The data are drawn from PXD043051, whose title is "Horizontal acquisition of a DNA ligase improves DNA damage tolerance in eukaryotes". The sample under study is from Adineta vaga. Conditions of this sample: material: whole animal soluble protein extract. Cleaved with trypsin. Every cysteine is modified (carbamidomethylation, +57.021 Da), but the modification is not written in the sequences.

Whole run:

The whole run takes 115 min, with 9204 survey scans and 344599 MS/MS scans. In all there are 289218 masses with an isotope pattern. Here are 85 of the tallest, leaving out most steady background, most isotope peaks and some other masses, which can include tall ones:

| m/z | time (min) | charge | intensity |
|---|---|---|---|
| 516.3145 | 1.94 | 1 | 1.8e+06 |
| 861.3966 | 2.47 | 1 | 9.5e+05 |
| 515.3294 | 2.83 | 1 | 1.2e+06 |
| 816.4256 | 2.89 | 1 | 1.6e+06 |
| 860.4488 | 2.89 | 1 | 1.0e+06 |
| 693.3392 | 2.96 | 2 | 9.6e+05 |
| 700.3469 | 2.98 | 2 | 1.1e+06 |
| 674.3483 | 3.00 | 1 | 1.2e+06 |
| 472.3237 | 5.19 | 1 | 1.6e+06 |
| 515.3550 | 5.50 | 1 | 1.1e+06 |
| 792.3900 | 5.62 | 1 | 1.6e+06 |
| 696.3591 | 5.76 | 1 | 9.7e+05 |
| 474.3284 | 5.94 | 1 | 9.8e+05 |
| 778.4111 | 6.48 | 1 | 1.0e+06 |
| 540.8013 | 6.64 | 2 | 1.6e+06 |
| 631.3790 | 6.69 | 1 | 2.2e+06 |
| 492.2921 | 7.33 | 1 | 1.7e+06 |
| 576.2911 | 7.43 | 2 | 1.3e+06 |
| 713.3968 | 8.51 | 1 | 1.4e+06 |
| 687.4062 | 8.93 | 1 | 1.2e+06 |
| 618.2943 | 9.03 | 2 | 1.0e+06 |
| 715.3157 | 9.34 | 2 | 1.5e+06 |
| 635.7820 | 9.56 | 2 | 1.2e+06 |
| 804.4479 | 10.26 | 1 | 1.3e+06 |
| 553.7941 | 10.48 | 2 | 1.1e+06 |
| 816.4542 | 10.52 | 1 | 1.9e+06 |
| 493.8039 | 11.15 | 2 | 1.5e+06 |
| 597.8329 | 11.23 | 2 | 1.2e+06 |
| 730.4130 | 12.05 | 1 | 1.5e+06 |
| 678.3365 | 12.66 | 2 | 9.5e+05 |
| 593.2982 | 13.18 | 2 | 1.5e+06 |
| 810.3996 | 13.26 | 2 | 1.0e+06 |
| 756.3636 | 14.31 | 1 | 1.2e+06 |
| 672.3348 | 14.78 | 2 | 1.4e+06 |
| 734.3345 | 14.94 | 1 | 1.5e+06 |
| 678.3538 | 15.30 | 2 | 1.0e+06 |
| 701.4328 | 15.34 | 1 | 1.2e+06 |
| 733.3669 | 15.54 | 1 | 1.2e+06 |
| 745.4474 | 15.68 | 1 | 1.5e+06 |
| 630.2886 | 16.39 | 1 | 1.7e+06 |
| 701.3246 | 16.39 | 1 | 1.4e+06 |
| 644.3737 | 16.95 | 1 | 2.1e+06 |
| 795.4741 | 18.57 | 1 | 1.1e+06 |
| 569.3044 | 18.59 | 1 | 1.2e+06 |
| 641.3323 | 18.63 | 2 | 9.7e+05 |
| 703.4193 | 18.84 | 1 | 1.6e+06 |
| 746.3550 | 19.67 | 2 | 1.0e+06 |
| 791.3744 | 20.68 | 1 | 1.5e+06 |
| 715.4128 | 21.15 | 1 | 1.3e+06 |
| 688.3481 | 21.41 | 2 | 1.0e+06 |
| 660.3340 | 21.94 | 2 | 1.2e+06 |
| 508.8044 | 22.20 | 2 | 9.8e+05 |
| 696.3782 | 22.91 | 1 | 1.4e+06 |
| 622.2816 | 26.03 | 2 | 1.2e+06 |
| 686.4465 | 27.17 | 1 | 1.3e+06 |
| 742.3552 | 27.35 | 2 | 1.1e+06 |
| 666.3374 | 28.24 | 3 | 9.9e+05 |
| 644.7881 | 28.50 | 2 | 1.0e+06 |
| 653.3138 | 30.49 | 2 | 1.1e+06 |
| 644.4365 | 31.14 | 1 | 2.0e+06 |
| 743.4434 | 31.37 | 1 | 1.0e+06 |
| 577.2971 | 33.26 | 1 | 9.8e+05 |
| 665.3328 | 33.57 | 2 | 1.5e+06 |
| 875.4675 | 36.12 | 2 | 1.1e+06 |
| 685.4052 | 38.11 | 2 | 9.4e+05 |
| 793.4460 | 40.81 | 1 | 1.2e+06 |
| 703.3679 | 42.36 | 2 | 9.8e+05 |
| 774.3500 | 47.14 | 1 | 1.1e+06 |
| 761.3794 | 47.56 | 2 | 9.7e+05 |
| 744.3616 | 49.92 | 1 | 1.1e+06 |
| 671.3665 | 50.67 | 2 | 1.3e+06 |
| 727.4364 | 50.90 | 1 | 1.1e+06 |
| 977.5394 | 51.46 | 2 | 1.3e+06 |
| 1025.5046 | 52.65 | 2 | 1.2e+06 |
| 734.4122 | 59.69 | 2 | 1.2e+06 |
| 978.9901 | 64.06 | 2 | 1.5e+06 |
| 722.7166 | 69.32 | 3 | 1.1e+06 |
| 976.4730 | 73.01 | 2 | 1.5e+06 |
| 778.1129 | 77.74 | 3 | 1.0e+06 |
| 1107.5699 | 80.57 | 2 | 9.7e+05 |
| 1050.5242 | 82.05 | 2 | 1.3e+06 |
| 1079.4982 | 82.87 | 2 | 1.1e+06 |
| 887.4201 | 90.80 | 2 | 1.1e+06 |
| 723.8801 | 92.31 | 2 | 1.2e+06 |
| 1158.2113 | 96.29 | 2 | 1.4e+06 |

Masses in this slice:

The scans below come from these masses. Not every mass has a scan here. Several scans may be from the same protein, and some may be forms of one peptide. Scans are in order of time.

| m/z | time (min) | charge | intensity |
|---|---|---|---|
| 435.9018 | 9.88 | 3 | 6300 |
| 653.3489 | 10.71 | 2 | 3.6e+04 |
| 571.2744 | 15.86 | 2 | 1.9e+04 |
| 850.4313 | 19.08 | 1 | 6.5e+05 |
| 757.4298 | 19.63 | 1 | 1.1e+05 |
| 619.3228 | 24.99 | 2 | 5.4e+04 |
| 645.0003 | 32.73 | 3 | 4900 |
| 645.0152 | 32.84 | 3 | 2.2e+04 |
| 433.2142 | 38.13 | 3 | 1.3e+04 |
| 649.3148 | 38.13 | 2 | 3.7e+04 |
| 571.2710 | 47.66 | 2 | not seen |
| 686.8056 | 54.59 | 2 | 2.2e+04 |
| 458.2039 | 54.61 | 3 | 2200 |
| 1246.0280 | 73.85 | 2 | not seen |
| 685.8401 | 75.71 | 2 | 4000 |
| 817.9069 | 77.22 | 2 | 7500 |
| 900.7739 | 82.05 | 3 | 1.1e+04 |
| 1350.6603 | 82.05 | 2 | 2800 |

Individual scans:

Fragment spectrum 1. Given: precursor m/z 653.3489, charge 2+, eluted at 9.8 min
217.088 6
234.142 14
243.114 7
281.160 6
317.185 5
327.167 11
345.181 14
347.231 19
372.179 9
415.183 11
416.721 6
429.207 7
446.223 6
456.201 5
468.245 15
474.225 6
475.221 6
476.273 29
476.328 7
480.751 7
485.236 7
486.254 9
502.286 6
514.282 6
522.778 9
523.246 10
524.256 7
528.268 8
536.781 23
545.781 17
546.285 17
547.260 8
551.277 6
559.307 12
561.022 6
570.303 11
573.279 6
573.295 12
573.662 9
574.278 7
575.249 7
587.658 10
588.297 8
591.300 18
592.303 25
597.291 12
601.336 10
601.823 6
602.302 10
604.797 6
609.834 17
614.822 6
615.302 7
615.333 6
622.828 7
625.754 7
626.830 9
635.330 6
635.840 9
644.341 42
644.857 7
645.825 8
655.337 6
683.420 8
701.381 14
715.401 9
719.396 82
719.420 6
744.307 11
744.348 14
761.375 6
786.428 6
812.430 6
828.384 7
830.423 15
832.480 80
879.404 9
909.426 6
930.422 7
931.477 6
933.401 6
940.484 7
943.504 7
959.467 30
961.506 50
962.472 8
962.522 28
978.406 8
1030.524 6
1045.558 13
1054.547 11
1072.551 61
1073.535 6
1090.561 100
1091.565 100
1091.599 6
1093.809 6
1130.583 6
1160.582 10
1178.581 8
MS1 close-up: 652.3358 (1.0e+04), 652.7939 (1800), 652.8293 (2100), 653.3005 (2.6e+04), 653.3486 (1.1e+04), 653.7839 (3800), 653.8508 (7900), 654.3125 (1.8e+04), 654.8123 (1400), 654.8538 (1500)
Proposed peptide: SKEEIKDELSK
Conf.: 0.99
Assigned peaks:
234.142: y2
317.185: a3
327.167: b3-H2O
345.181: b3
347.231: y3
372.179: int. EEI
446.223: a4
456.201: b4-H2O
474.225: b4
476.273: y4
486.254: int. EIKD
528.268: b9-NH3++
536.781: b9++
545.781: y9++
546.285: y9++ iso1
573.295: y5-H2O
574.278: y5-NH3
591.300: y5
609.834: y10++
644.341: precursor-H2O++
701.381: y6-H2O
715.401: b6
719.396: y6
812.430: b7-H2O
830.423: b7
832.480: y7
931.477: a8
943.504: y8-H2O
959.467: b8
961.506: y8
1054.547: b9-H2O
1072.551: b9
1073.535: y9-NH3
1090.561: y9
1091.565: y9 iso1

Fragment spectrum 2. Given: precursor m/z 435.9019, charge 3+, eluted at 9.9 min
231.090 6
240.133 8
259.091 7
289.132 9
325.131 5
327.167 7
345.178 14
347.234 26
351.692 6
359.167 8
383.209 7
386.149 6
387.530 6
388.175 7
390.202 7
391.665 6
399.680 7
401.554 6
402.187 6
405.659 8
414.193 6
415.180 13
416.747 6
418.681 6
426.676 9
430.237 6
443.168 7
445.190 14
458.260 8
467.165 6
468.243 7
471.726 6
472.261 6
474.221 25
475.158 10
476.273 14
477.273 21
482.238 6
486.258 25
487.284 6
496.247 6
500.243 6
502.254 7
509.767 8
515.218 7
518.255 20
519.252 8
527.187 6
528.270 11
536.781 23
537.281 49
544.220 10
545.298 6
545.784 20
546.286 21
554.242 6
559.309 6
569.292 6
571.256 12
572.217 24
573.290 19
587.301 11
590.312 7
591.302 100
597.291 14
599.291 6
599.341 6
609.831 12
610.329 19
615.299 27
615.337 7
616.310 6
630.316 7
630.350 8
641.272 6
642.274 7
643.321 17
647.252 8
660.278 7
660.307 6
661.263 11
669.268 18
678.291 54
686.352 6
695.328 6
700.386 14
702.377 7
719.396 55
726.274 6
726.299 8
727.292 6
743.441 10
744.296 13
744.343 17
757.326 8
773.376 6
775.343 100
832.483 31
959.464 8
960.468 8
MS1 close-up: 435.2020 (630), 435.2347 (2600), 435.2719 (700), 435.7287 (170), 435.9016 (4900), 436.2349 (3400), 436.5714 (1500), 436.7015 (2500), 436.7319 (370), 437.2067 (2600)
The same neutral mass as scan 1, at another charge and at about the same time. Recurring here: that scan's b9++, y3, y4, y5, y6, y7, y9++ and y10++.
Proposed peptide: SKEEIKDELSK
Conf.: 0.99
Assigned peaks:
327.167: b3-H2O
345.178: b3
347.234: y3
351.692: y6-NH3++
416.747: y7++
458.260: y4-H2O
471.726: b8-NH3++
472.261: y8-H2O++
474.221: b4
476.273: y4
486.258: int. EIKD
528.270: b9-NH3++
536.781: b9++
537.281: y9-NH3++
545.784: y9++
546.286: y9++ iso1
559.309: a5
569.292: b5-H2O
573.290: y5-H2O
587.301: b5
591.302: y5
609.831: y10++
702.377: y6-NH3
719.396: y6
832.483: y7
959.464: b8
960.468: b8 iso1

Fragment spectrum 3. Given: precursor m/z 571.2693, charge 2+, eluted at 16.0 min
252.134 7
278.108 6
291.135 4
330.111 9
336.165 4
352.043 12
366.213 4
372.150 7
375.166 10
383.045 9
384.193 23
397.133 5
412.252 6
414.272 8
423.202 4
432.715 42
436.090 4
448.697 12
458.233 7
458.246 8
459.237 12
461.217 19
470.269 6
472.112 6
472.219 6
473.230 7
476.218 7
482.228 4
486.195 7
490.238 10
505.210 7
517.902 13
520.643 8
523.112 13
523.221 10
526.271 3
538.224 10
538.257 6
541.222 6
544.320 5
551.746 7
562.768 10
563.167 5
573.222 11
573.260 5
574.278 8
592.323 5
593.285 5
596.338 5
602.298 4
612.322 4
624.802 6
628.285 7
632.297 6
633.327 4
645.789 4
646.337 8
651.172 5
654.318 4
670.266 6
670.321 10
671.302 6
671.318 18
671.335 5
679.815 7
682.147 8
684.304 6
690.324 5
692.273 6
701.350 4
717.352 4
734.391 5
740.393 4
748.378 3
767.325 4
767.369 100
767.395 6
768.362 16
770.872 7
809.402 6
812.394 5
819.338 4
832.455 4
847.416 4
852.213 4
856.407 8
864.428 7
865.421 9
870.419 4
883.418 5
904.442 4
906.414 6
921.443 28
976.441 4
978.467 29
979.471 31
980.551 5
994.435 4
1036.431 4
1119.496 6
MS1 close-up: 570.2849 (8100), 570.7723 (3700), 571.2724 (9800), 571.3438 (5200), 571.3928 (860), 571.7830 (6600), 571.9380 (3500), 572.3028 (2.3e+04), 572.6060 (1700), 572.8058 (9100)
Proposed peptide: YGGPPPDGPER
Conf.: 0.99
Assigned peaks:
252.134: int. GPP
278.108: b3
375.166: b4
384.193: y7++
432.715: y8++
458.233: y4
461.217: y9++
472.219: b5
573.260: y5
670.321: y6
684.304: b7
767.369: y7
864.428: y8
921.443: y9
978.467: y10
979.471: y10 iso1

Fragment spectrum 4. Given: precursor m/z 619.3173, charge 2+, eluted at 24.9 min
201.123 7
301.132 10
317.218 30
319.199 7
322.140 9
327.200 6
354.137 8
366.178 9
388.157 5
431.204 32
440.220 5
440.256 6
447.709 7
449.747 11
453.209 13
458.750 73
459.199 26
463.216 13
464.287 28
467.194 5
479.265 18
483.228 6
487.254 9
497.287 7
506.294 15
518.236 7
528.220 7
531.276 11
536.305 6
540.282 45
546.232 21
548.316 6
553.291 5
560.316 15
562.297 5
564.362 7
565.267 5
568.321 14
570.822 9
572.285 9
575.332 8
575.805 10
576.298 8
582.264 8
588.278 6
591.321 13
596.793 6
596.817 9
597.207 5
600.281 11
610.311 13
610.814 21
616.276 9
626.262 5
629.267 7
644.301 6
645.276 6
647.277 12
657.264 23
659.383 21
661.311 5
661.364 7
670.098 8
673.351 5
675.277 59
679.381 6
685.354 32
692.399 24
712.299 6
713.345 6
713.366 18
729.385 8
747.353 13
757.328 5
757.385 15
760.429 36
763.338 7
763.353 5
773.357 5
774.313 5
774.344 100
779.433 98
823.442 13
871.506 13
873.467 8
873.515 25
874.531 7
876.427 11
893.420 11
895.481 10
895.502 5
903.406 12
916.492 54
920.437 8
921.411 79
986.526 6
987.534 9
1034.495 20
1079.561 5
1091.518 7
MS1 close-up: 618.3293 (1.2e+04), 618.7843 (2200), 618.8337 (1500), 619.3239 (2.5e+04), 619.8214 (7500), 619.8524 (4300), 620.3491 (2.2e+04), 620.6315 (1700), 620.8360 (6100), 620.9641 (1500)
Proposed peptide: SAYHSEVFIGK
Conf.: 0.99
Assigned peaks:
301.132: int. YH
317.218: y3
322.140: b3
431.204: a4
449.747: y8-H2O++
453.209: int. HSEV
458.750: y8++
459.199: b4
463.216: int. SEVF
464.287: y4
518.236: a5
528.220: b5-H2O
531.276: y9-H2O++
540.282: y9++
546.232: b5
575.805: y10++
610.311: precursor-H2O++
647.277: a6
657.264: b6-H2O
675.277: b6
692.399: y6
774.344: b7
779.433: y7
893.420: a8
903.406: b8-H2O
916.492: y8
921.411: b8
1034.495: b9
1079.561: y9
1091.518: b10

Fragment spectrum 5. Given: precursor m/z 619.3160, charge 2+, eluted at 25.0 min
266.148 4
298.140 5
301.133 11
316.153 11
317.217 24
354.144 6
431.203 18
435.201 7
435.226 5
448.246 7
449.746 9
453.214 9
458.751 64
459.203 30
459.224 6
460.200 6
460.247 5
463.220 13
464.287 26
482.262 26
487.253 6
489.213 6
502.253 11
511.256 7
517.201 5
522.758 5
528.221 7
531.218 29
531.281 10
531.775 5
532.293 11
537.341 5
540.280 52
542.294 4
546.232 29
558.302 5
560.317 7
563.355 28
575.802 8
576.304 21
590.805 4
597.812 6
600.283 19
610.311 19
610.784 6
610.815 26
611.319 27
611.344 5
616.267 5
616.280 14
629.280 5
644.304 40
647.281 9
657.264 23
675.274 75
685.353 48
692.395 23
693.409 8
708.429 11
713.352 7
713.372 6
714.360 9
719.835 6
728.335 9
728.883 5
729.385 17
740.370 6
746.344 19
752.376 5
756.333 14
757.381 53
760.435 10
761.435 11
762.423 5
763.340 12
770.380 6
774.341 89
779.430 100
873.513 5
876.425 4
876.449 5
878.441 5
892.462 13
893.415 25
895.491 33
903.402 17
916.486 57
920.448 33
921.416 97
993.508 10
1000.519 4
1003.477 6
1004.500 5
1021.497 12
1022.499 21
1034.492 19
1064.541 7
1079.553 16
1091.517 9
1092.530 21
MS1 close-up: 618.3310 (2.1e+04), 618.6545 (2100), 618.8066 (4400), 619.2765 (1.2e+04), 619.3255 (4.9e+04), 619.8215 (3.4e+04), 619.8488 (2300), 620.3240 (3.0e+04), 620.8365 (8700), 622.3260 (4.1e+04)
Same precursor as scan 4 and at about the same time. The peaks in common include scan 4's y4, y6, y7, y8, y8++, y9, y9++ and y10++.
Proposed peptide: SAYHSEVFIGK
Conf.: 0.99
Assigned peaks:
298.140: int. SEV-H2O
316.153: int. SEV
317.217: y3
354.144: int. HSE
431.203: a4
449.746: y8-H2O++
458.751: y8++
459.203: b4
463.220: int. SEVF
464.287: y4
517.201: int. YHSE
528.221: b5-H2O
531.281: y9-H2O++
540.280: y9++
546.232: b5
563.355: y5
575.802: y10++
610.311: precursor-H2O++
610.815: precursor-H2O++ iso1
611.319: precursor-H2O++ iso2
647.281: a6
657.264: b6-H2O
675.274: b6
692.395: y6
746.344: a7
756.333: b7-H2O
774.341: b7
779.430: y7
893.415: a8
903.402: b8-H2O
916.486: y8
921.416: b8
1034.492: b9
1079.553: y9
1091.517: b10

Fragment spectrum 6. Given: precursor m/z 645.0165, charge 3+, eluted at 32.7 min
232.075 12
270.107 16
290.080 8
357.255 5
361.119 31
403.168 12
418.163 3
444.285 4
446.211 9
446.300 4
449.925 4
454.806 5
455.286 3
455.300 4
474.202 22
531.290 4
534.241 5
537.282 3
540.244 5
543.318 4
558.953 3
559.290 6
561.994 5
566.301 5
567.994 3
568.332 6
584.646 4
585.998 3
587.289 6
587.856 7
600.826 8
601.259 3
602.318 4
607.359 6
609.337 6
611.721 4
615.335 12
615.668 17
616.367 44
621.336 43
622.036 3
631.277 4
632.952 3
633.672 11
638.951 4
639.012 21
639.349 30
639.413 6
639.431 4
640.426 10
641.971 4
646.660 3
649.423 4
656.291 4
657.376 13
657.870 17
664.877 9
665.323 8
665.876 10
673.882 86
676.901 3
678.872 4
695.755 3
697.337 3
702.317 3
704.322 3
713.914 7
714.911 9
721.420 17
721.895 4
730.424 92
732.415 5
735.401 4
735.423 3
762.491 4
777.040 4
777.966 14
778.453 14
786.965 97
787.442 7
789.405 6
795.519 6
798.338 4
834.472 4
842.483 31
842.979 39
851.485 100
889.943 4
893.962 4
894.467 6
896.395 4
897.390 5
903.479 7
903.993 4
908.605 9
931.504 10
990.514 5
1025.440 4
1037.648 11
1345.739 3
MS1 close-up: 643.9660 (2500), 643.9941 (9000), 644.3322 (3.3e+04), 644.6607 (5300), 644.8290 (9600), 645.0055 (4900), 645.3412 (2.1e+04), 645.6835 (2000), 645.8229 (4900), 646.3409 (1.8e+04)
Proposed peptide: ACELLN(deam)GHEIRPGKPIK
Conf.: 0.99
Assigned peaks:
232.075: b2
290.080: int. CE
357.255: y3
361.119: b3
403.168: int. CEL
446.211: a4
454.806: y8++
474.202: b4
559.290: a5
567.994: y15+++
568.332: y15+++ iso1
587.289: b5
587.856: y10++
607.359: y11-H2O++
616.367: y11++
621.336: y16+++
639.012: precursor-H2O+++
639.349: precursor-NH3+++
639.413: y6
664.877: y12-H2O++
673.882: y12++
702.317: b6
721.420: y13-H2O++
730.424: y13++
777.966: y14-H2O++
778.453: y14-NH3++
786.965: y14++
795.519: y7
842.483: y15-H2O++
842.979: y15-NH3++
851.485: y15++
893.962: b16++
894.467: b16++ iso1
896.395: b8
897.390: b8 iso1
908.605: y8
931.504: y16++
1025.440: b9
1037.648: y9

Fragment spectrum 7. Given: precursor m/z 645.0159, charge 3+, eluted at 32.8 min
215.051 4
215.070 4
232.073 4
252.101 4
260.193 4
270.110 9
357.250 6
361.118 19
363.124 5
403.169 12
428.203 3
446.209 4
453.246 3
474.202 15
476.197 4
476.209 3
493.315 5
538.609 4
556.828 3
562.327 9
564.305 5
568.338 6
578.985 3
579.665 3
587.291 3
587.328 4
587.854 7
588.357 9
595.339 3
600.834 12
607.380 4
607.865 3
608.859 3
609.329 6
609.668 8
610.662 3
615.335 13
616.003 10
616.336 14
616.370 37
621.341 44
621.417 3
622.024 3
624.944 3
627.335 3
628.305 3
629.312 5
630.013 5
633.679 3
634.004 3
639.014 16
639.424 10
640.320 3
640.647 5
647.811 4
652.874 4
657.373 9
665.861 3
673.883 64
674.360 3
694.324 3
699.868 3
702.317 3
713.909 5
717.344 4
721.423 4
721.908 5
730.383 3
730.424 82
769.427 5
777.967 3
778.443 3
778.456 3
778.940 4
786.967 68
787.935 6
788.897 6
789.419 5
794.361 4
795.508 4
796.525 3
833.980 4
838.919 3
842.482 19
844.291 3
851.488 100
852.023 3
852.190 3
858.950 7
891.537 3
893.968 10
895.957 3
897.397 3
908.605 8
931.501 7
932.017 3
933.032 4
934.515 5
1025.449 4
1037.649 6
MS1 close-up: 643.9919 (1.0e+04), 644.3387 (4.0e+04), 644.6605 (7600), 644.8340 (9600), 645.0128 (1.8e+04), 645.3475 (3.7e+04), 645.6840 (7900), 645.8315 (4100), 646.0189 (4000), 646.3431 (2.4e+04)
The same precursor as scan 6 and at about the same time. The peaks in common include scan 6's y10++, y11++, y12++, y13++, y14++, y15++, y16++ and y16+++.
Proposed peptide: ACELLN(deam)GHEIRPGKPIK
Conf.: 0.99
Assigned peaks:
232.073: b2
260.193: y2
357.250: y3
361.118: b3
446.209: a4
474.202: b4
493.315: int. PGKPI
587.291: b5
587.854: y10++
588.357: y10++ iso1
607.865: y11-NH3++
616.370: y11++
621.341: y16+++
639.014: precursor-H2O+++
639.424: y6
647.811: b11++
673.883: y12++
702.317: b6
721.423: y13-H2O++
721.908: y13-NH3++
730.424: y13++
777.967: y14-H2O++
778.456: y14-NH3++
786.967: y14++
788.897: b14++
795.508: y7
842.482: y15-H2O++
851.488: y15++
893.968: b16++
908.605: y8
931.501: y16++
1025.449: b9
1037.649: y9

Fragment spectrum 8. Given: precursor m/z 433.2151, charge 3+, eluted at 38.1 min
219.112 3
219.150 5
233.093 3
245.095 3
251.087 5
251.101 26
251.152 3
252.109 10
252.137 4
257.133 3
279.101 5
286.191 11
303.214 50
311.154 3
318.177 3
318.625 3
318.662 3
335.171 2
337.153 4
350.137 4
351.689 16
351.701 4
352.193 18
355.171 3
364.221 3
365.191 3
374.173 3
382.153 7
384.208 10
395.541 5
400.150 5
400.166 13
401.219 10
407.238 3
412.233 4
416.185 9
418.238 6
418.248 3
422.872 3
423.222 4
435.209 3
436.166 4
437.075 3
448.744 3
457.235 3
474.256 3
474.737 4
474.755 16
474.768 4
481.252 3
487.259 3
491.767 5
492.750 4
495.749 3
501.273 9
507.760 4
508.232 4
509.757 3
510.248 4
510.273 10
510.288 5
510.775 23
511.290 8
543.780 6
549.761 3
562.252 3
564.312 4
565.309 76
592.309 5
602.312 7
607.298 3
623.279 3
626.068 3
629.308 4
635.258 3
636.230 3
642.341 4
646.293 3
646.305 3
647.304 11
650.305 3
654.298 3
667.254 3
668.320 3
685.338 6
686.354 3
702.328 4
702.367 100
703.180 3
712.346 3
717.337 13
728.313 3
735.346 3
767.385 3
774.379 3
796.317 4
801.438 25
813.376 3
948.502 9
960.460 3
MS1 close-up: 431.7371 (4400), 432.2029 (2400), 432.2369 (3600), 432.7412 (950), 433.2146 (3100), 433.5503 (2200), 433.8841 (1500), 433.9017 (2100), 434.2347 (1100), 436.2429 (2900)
Proposed peptide: DYAFVHFDKR
Conf.: 0.99
Assigned peaks:
219.112: int. AF
251.101: a2
279.101: b2
286.191: y2-NH3
303.214: y2
350.137: b3
351.689: y5++
401.219: y6++
418.238: y3
474.755: y7++
501.273: y8-H2O++
510.273: y8++
565.309: y4
685.338: y5-NH3
702.367: y5
801.438: y6
948.502: y7

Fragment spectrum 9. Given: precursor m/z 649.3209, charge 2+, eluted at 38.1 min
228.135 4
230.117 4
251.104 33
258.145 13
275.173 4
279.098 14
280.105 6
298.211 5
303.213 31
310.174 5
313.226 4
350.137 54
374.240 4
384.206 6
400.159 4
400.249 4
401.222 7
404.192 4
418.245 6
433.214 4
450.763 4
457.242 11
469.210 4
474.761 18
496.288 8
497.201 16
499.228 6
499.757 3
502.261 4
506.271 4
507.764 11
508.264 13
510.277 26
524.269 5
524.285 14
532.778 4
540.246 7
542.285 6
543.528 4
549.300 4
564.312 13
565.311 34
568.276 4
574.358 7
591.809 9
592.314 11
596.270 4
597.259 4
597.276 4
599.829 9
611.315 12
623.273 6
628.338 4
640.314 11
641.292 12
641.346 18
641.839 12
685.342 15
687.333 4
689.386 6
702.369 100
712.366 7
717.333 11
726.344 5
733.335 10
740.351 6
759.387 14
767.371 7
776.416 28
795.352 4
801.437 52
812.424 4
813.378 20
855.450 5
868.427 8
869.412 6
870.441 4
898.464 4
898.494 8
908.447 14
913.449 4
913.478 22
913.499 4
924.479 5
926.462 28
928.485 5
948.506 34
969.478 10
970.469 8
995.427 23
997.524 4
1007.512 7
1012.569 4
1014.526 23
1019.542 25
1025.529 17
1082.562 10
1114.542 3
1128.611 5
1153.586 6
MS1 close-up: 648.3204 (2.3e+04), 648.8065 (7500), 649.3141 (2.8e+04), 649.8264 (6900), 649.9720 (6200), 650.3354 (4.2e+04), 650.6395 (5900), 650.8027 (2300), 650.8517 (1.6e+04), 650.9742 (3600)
The same neutral mass as scan 8, at another charge and at about the same time. Shared peaks include that scan's y3, y4, y5, y6, y6++, y7, y7++ and y8++.
Proposed peptide: DYAFVHFDKR
Conf.: 0.99
Assigned peaks:
251.104: a2
279.098: b2
303.213: y2
350.137: b3
384.206: int. FVH
400.159: int. HFD
401.222: y6++
418.245: y3
469.210: a4
474.761: y7++
497.201: b4
499.228: int. VHFD
510.277: y8++
565.311: y4
568.276: a5
591.809: y9++
592.314: y9++ iso1
596.270: b5
640.314: precursor-H2O++
685.342: y5-NH3
702.369: y5
733.335: b6
801.437: y6
948.506: y7
995.427: b8
1019.542: y8

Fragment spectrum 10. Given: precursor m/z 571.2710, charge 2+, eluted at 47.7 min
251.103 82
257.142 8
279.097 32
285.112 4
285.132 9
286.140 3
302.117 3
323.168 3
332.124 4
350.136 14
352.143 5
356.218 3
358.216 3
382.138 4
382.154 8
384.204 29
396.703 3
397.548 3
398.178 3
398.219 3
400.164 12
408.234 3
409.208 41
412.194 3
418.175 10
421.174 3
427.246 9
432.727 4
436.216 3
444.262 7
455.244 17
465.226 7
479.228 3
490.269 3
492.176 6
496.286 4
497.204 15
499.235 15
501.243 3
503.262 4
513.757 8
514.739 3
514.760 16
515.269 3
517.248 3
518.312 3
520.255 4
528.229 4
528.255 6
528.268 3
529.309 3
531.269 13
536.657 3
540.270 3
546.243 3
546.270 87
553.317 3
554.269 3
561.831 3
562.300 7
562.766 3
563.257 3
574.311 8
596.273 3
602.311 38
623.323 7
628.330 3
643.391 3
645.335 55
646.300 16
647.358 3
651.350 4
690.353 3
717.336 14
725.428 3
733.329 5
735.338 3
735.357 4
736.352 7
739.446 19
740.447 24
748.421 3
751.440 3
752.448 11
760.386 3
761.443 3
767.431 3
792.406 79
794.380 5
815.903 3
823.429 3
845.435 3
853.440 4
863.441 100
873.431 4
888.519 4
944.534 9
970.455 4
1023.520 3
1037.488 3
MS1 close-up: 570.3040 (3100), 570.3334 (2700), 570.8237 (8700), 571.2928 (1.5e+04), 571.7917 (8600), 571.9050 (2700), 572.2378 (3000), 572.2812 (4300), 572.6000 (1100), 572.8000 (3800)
Against scan 8, this peptide measures about 156.10 Da lighter. The peaks in common include scan 8's b2 and b3. Shifted by that mass, divided by the ion's charge: scan 8's y4 to 409.208 (y3 here), y5 to 546.270 (y4 here), y6 to 645.335 (y5 here), y6++ to 323.168 (y5++ here), y7 to 792.406 (y6 here).
Proposed peptide: DYAFVHFDK
Conf.: 0.99
Assigned peaks:
251.103: a2
257.142: int. HF-CO
279.097: b2
285.132: int. HF
323.168: y5++
332.124: b3-H2O
350.136: b3
384.204: int. FVH
396.703: y6++
400.164: int. HFD
409.208: y3
455.244: int. AFVH
497.204: b4
513.757: y8++
528.255: y4-H2O
531.269: int. FVHF
546.270: y4
596.273: b5
645.335: y5
733.329: b6
792.406: y6
845.435: y7-H2O
863.441: y7

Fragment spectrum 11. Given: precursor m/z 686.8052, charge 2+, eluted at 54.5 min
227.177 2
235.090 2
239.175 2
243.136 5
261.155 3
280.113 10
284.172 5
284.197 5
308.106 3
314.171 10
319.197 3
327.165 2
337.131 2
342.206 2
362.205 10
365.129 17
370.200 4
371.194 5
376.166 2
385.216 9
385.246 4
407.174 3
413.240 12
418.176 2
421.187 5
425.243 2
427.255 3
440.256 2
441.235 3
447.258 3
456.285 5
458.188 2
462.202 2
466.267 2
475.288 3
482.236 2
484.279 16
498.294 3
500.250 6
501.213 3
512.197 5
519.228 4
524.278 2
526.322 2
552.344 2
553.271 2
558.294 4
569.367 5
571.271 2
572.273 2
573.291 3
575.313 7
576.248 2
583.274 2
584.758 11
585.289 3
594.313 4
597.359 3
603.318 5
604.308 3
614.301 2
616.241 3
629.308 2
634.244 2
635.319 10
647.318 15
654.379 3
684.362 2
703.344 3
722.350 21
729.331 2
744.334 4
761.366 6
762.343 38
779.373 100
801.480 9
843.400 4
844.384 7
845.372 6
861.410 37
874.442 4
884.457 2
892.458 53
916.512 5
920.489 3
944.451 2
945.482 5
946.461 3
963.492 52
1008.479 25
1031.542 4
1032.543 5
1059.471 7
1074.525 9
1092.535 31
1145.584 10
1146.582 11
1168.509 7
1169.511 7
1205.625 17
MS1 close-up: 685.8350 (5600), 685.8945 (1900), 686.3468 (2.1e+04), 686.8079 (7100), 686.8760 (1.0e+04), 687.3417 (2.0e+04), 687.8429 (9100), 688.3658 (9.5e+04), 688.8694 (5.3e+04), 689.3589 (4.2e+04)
Proposed peptide: GFCFVDFDTHK
Conf.: 0.99
Assigned peaks:
284.172: y2
337.131: a3
365.129: b3
385.216: y3
407.174: int. CFV
482.236: y4-H2O
500.250: y4
501.213: int. FDTH
512.197: b4
576.248: y9-NH3++
584.758: y9++
629.308: y5-H2O
647.318: y5
744.334: y6-H2O
762.343: y6
843.400: y7-H2O
844.384: y7-NH3
861.410: y7
1008.479: y8
1168.509: y9
1169.511: y9 iso1

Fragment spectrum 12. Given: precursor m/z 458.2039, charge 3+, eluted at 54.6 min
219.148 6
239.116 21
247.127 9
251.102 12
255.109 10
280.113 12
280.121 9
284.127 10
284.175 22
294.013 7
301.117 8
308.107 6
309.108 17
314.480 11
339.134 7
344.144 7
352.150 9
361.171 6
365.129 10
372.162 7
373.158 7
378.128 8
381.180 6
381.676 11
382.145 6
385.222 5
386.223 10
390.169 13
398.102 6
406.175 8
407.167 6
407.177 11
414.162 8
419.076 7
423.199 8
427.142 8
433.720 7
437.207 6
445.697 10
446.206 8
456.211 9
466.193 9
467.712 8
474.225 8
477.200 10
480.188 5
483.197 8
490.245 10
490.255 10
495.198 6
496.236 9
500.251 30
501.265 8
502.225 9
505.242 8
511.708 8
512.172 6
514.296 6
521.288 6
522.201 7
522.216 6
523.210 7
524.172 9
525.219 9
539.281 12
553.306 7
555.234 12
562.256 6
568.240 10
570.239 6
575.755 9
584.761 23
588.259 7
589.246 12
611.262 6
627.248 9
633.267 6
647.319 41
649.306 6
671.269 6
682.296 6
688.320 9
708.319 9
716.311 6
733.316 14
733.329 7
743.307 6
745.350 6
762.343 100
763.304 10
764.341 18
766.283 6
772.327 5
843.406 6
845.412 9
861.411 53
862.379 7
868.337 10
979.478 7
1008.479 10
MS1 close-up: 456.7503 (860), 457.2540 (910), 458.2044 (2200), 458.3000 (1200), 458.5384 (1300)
Same neutral mass as scan 11, in a different charge state and at about the same time. Recurring here: scan 11's y2, y3, y4, y5, y6, y7, y8 and y9++.
Proposed peptide: GFCFVDFDTHK
Conf.: 0.99
Assigned peaks:
284.175: y2
365.129: b3
373.158: y6-NH3++
378.128: int. DFD
381.676: y6++
385.222: y3
407.177: int. CFV
477.200: int. VDFD
496.236: y8-NH3++
500.251: y4
522.201: int. CFVD
575.755: y9-H2O++
584.761: y9++
611.262: b5
647.319: y5
762.343: y6
843.406: y7-H2O
861.411: y7
1008.479: y8

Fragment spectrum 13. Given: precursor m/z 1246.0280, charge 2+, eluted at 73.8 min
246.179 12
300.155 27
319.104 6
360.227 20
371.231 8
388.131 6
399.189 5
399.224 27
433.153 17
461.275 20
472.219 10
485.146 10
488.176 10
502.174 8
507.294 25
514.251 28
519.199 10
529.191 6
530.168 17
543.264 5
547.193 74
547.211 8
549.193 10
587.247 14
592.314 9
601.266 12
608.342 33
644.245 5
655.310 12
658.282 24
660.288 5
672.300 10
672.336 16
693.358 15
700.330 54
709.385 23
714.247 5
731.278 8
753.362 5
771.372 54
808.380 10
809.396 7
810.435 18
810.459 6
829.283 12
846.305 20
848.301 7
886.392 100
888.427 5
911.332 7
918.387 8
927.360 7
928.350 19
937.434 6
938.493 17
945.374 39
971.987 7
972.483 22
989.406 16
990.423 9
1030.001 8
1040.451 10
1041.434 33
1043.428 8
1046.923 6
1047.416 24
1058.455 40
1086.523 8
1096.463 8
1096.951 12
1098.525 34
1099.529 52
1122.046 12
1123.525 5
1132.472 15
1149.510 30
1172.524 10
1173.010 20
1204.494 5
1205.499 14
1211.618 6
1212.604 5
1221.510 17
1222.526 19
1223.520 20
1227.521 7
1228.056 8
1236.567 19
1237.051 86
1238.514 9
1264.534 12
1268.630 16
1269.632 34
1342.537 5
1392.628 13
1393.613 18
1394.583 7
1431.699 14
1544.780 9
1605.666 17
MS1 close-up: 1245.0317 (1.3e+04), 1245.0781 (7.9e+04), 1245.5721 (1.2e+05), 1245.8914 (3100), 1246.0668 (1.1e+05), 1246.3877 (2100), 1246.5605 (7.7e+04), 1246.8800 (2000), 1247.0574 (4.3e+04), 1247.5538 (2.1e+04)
Proposed peptide: no reliable match

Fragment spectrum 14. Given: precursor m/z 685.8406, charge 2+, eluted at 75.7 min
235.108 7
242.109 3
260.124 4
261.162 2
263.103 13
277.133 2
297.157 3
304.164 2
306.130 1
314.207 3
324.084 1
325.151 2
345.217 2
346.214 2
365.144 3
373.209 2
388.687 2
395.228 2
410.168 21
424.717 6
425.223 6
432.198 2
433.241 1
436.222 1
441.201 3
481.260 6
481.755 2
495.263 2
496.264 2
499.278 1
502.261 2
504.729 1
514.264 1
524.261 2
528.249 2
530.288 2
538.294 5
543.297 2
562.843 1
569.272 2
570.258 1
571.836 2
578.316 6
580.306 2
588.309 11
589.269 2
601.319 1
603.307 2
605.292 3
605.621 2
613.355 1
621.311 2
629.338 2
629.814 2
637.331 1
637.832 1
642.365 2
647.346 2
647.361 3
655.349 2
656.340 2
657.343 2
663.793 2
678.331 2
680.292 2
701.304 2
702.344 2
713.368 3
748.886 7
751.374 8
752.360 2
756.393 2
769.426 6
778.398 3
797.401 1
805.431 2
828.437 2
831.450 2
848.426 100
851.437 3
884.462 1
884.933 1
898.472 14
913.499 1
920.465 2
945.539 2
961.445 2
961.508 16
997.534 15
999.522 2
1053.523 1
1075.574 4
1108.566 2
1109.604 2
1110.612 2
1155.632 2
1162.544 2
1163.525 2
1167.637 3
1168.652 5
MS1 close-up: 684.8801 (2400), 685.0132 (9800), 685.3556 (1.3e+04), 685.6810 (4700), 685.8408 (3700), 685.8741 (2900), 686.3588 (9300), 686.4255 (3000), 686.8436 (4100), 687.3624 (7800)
Proposed peptide: DFFLPYGNIER
Conf.: 0.99
Assigned peaks:
235.108: a2
261.162: int. FL
263.103: b2
304.164: y2
410.168: b3
424.717: y7++
425.223: y7++ iso1
481.260: y8++
514.264: y4-NH3
588.309: y5
751.374: y6
848.426: y7
961.508: y8
1108.566: y9
Apparently also in the isolation window: TTGIVEINFTFK (2+, m/z 685.37): b3 260.124, b4 373.209, y3 395.228, b6 601.319, y5 656.340, y6 769.426, y7 898.472, y8 997.534, y10 1167.637

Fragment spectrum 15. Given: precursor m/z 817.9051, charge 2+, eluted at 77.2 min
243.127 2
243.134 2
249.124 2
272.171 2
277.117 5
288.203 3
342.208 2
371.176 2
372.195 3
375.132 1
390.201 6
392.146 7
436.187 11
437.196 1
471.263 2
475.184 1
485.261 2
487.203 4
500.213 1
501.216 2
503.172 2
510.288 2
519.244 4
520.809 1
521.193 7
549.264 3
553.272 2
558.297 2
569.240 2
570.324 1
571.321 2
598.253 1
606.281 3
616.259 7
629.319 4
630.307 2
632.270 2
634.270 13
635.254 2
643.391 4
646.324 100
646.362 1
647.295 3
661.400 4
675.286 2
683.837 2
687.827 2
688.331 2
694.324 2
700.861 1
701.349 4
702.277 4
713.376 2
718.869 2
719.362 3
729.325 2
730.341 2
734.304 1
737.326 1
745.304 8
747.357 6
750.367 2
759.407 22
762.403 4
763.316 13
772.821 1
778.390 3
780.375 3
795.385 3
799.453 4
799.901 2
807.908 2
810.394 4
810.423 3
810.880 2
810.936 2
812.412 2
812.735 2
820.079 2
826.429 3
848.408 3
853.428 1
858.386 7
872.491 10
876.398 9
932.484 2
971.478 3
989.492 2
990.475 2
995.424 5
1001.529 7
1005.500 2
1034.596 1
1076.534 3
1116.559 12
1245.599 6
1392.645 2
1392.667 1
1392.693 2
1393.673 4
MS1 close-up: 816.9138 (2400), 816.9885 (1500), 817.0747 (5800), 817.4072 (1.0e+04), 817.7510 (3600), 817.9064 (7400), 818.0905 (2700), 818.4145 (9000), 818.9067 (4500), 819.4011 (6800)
Proposed peptide: EIFEDELIPLCEK
Conf.: 0.99
Assigned peaks:
243.134: b2
249.124: int. FE-CO
277.117: int. FE
371.176: int. PLC
372.195: b3-H2O
390.201: b3
392.146: int. FED
436.187: y3
487.203: int. EDEL
500.213: int. PLCE
519.244: b4
549.264: y4
606.281: a5
616.259: b5-H2O
634.270: b5
646.324: y5
687.827: y11-H2O++
688.331: y11-NH3++
745.304: b6-H2O
759.407: y6
763.316: b6
848.408: a7
858.386: b7-H2O
872.491: y7
876.398: b7
971.478: b8-H2O
989.492: b8
1001.529: y8
1116.559: y9
1245.599: y10
1392.667: y11

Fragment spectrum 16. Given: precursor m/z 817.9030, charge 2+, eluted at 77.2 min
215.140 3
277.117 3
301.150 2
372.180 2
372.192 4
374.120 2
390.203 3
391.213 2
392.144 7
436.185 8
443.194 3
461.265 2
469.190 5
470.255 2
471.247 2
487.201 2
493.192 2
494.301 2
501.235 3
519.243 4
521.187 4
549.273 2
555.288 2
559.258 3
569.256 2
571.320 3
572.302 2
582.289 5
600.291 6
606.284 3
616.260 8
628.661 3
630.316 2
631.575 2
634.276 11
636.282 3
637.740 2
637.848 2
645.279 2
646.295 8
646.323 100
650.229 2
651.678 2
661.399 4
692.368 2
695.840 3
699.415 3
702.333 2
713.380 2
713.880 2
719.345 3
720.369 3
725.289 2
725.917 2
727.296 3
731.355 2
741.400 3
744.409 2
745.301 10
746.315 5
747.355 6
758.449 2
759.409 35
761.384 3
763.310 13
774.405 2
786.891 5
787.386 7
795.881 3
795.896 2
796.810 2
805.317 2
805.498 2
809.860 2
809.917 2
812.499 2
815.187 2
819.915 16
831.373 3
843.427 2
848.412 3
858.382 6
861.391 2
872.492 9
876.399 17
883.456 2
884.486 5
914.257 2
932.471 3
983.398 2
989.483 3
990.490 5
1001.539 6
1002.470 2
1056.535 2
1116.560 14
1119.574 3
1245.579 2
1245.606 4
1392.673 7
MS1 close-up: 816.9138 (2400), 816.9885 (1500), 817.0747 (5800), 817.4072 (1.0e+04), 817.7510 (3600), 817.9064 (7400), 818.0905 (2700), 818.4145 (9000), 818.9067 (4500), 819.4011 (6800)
Same precursor as scan 15 and at about the same time. Recurring here: scan 15's y4, y5, y6, y7, y8, y9, y10 and y11.
Proposed peptide: EIFEDELIPLCEK
Conf.: 0.99
Assigned peaks:
215.140: a2
277.117: int. FE
372.192: b3-H2O
374.120: int. EDE
390.203: b3
392.144: int. FED
436.185: y3
471.247: int. DELI
487.201: int. EDEL
501.235: b4-H2O
519.243: b4
521.187: int. FEDE
549.273: y4
616.260: b5-H2O
634.276: b5
646.323: y5
741.400: y6-H2O
745.301: b6-H2O
759.409: y6
763.310: b6
858.382: b7-H2O
872.492: y7
876.399: b7
989.483: b8
1001.539: y8
1116.560: y9
1245.606: y10
1392.673: y11

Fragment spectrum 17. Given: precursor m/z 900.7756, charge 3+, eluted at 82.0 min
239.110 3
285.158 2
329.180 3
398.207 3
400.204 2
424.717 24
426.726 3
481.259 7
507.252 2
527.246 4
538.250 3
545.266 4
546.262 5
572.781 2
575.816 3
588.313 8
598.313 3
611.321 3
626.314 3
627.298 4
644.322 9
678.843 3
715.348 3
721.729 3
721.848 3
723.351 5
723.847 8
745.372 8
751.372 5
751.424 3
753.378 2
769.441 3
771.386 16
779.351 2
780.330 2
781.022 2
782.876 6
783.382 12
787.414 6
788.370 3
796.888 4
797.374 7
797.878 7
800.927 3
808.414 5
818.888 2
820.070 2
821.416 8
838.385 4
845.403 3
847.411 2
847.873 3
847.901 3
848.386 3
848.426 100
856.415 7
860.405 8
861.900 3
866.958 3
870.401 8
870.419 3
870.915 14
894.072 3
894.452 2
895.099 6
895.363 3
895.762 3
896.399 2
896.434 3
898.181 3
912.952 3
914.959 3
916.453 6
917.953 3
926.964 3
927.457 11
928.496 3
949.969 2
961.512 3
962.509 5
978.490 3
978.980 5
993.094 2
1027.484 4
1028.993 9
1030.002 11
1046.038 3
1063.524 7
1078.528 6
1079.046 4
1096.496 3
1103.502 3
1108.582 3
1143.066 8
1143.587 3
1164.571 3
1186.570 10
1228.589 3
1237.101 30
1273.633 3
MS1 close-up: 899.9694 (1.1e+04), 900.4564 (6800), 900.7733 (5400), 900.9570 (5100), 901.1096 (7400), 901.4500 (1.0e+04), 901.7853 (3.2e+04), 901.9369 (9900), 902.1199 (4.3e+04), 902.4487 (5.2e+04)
Compared with scan 14, this peptide measures about 1329.64 Da heavier. Recurring here: scan 14's y5, y6, y7, y7++, y8, y8++ and y9.
Proposed peptide: NLTSEVTENDVKDFFLPYGNIER
Conf.: 0.99
Assigned peaks:
285.158: int. GNI
329.180: b3
398.207: b4-H2O
424.717: y7++
481.259: y8++
527.246: b5-H2O
545.266: b5
588.313: y5
626.314: b6-H2O
627.298: b6-NH3
644.322: b6
723.351: b13++
723.847: b13++ iso1
745.372: b7
751.372: y6
788.370: b14-NH3++
796.888: b14++
848.426: y7
856.415: b8-H2O
861.900: b15-NH3++
870.401: b15++
895.099: precursor-NH3+++
917.953: b16-H2O++
926.964: b16++
961.512: y8
978.490: y16++
1028.993: y17++
1078.528: y18++
1103.502: b10
1108.582: y9
1143.066: y19++
1186.570: y20++
1228.589: y21-NH3++
1237.101: y21++

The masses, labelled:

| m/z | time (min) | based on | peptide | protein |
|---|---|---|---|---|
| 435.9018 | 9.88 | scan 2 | SKEEIKDELSK | RRM domain-containing protein (A0A813YCM3) |
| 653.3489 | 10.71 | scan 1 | SKEEIKDELSK | RRM domain-containing protein (A0A813YCM3) |
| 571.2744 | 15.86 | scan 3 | YGGPPPDGPER | RRM domain-containing protein (A0A813YCM3) |
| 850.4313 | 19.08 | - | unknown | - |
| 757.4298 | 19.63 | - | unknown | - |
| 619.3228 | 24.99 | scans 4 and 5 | SAYHSEVFIGK | a variant or close relative of RRM domain-containing protein (A0A813YCM3) |
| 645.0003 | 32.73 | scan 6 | ACELLN(deam)GHEIRPGKPIK | RRM domain-containing protein (A0A813YCM3) |
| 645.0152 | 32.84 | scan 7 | ACELLN(deam)GHEIRPGKPIK | RRM domain-containing protein (A0A813YCM3) |
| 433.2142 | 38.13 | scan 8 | DYAFVHFDKR | RRM domain-containing protein (A0A813YCM3) |
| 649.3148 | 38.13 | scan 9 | DYAFVHFDKR | RRM domain-containing protein (A0A813YCM3) |
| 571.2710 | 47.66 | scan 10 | DYAFVHFDK | RRM domain-containing protein (A0A813YCM3) |
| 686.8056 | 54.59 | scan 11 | GFCFVDFDTHK | RRM domain-containing protein (A0A813YCM3) |
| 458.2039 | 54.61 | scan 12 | GFCFVDFDTHK | RRM domain-containing protein (A0A813YCM3) |
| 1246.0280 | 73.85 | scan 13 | unknown | - |
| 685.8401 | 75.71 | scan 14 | DFFLPYGNIER | RRM domain-containing protein (A0A813YCM3) |
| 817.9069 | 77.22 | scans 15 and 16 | EIFEDELIPLCEK | RRM domain-containing protein (A0A813YCM3) |
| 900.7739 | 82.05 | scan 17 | NLTSEVTENDVKDFFLPYGNIER | a variant or close relative of RRM domain-containing protein (A0A813YCM3) |
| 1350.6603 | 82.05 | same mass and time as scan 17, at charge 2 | NLTSEVTENDVKDFFLPYGNIER | a variant or close relative of RRM domain-containing protein (A0A813YCM3) |

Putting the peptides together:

- Scans 1, 2, 3, 4, 5, 6, 7, 8, 9, 10, 11, 12, 14, 15, 16 and 17: 10 peptides of RRM domain-containing protein (EDS130_LOCUS8856, A0A813YCM3, Adineta ricciae) or of its close relatives.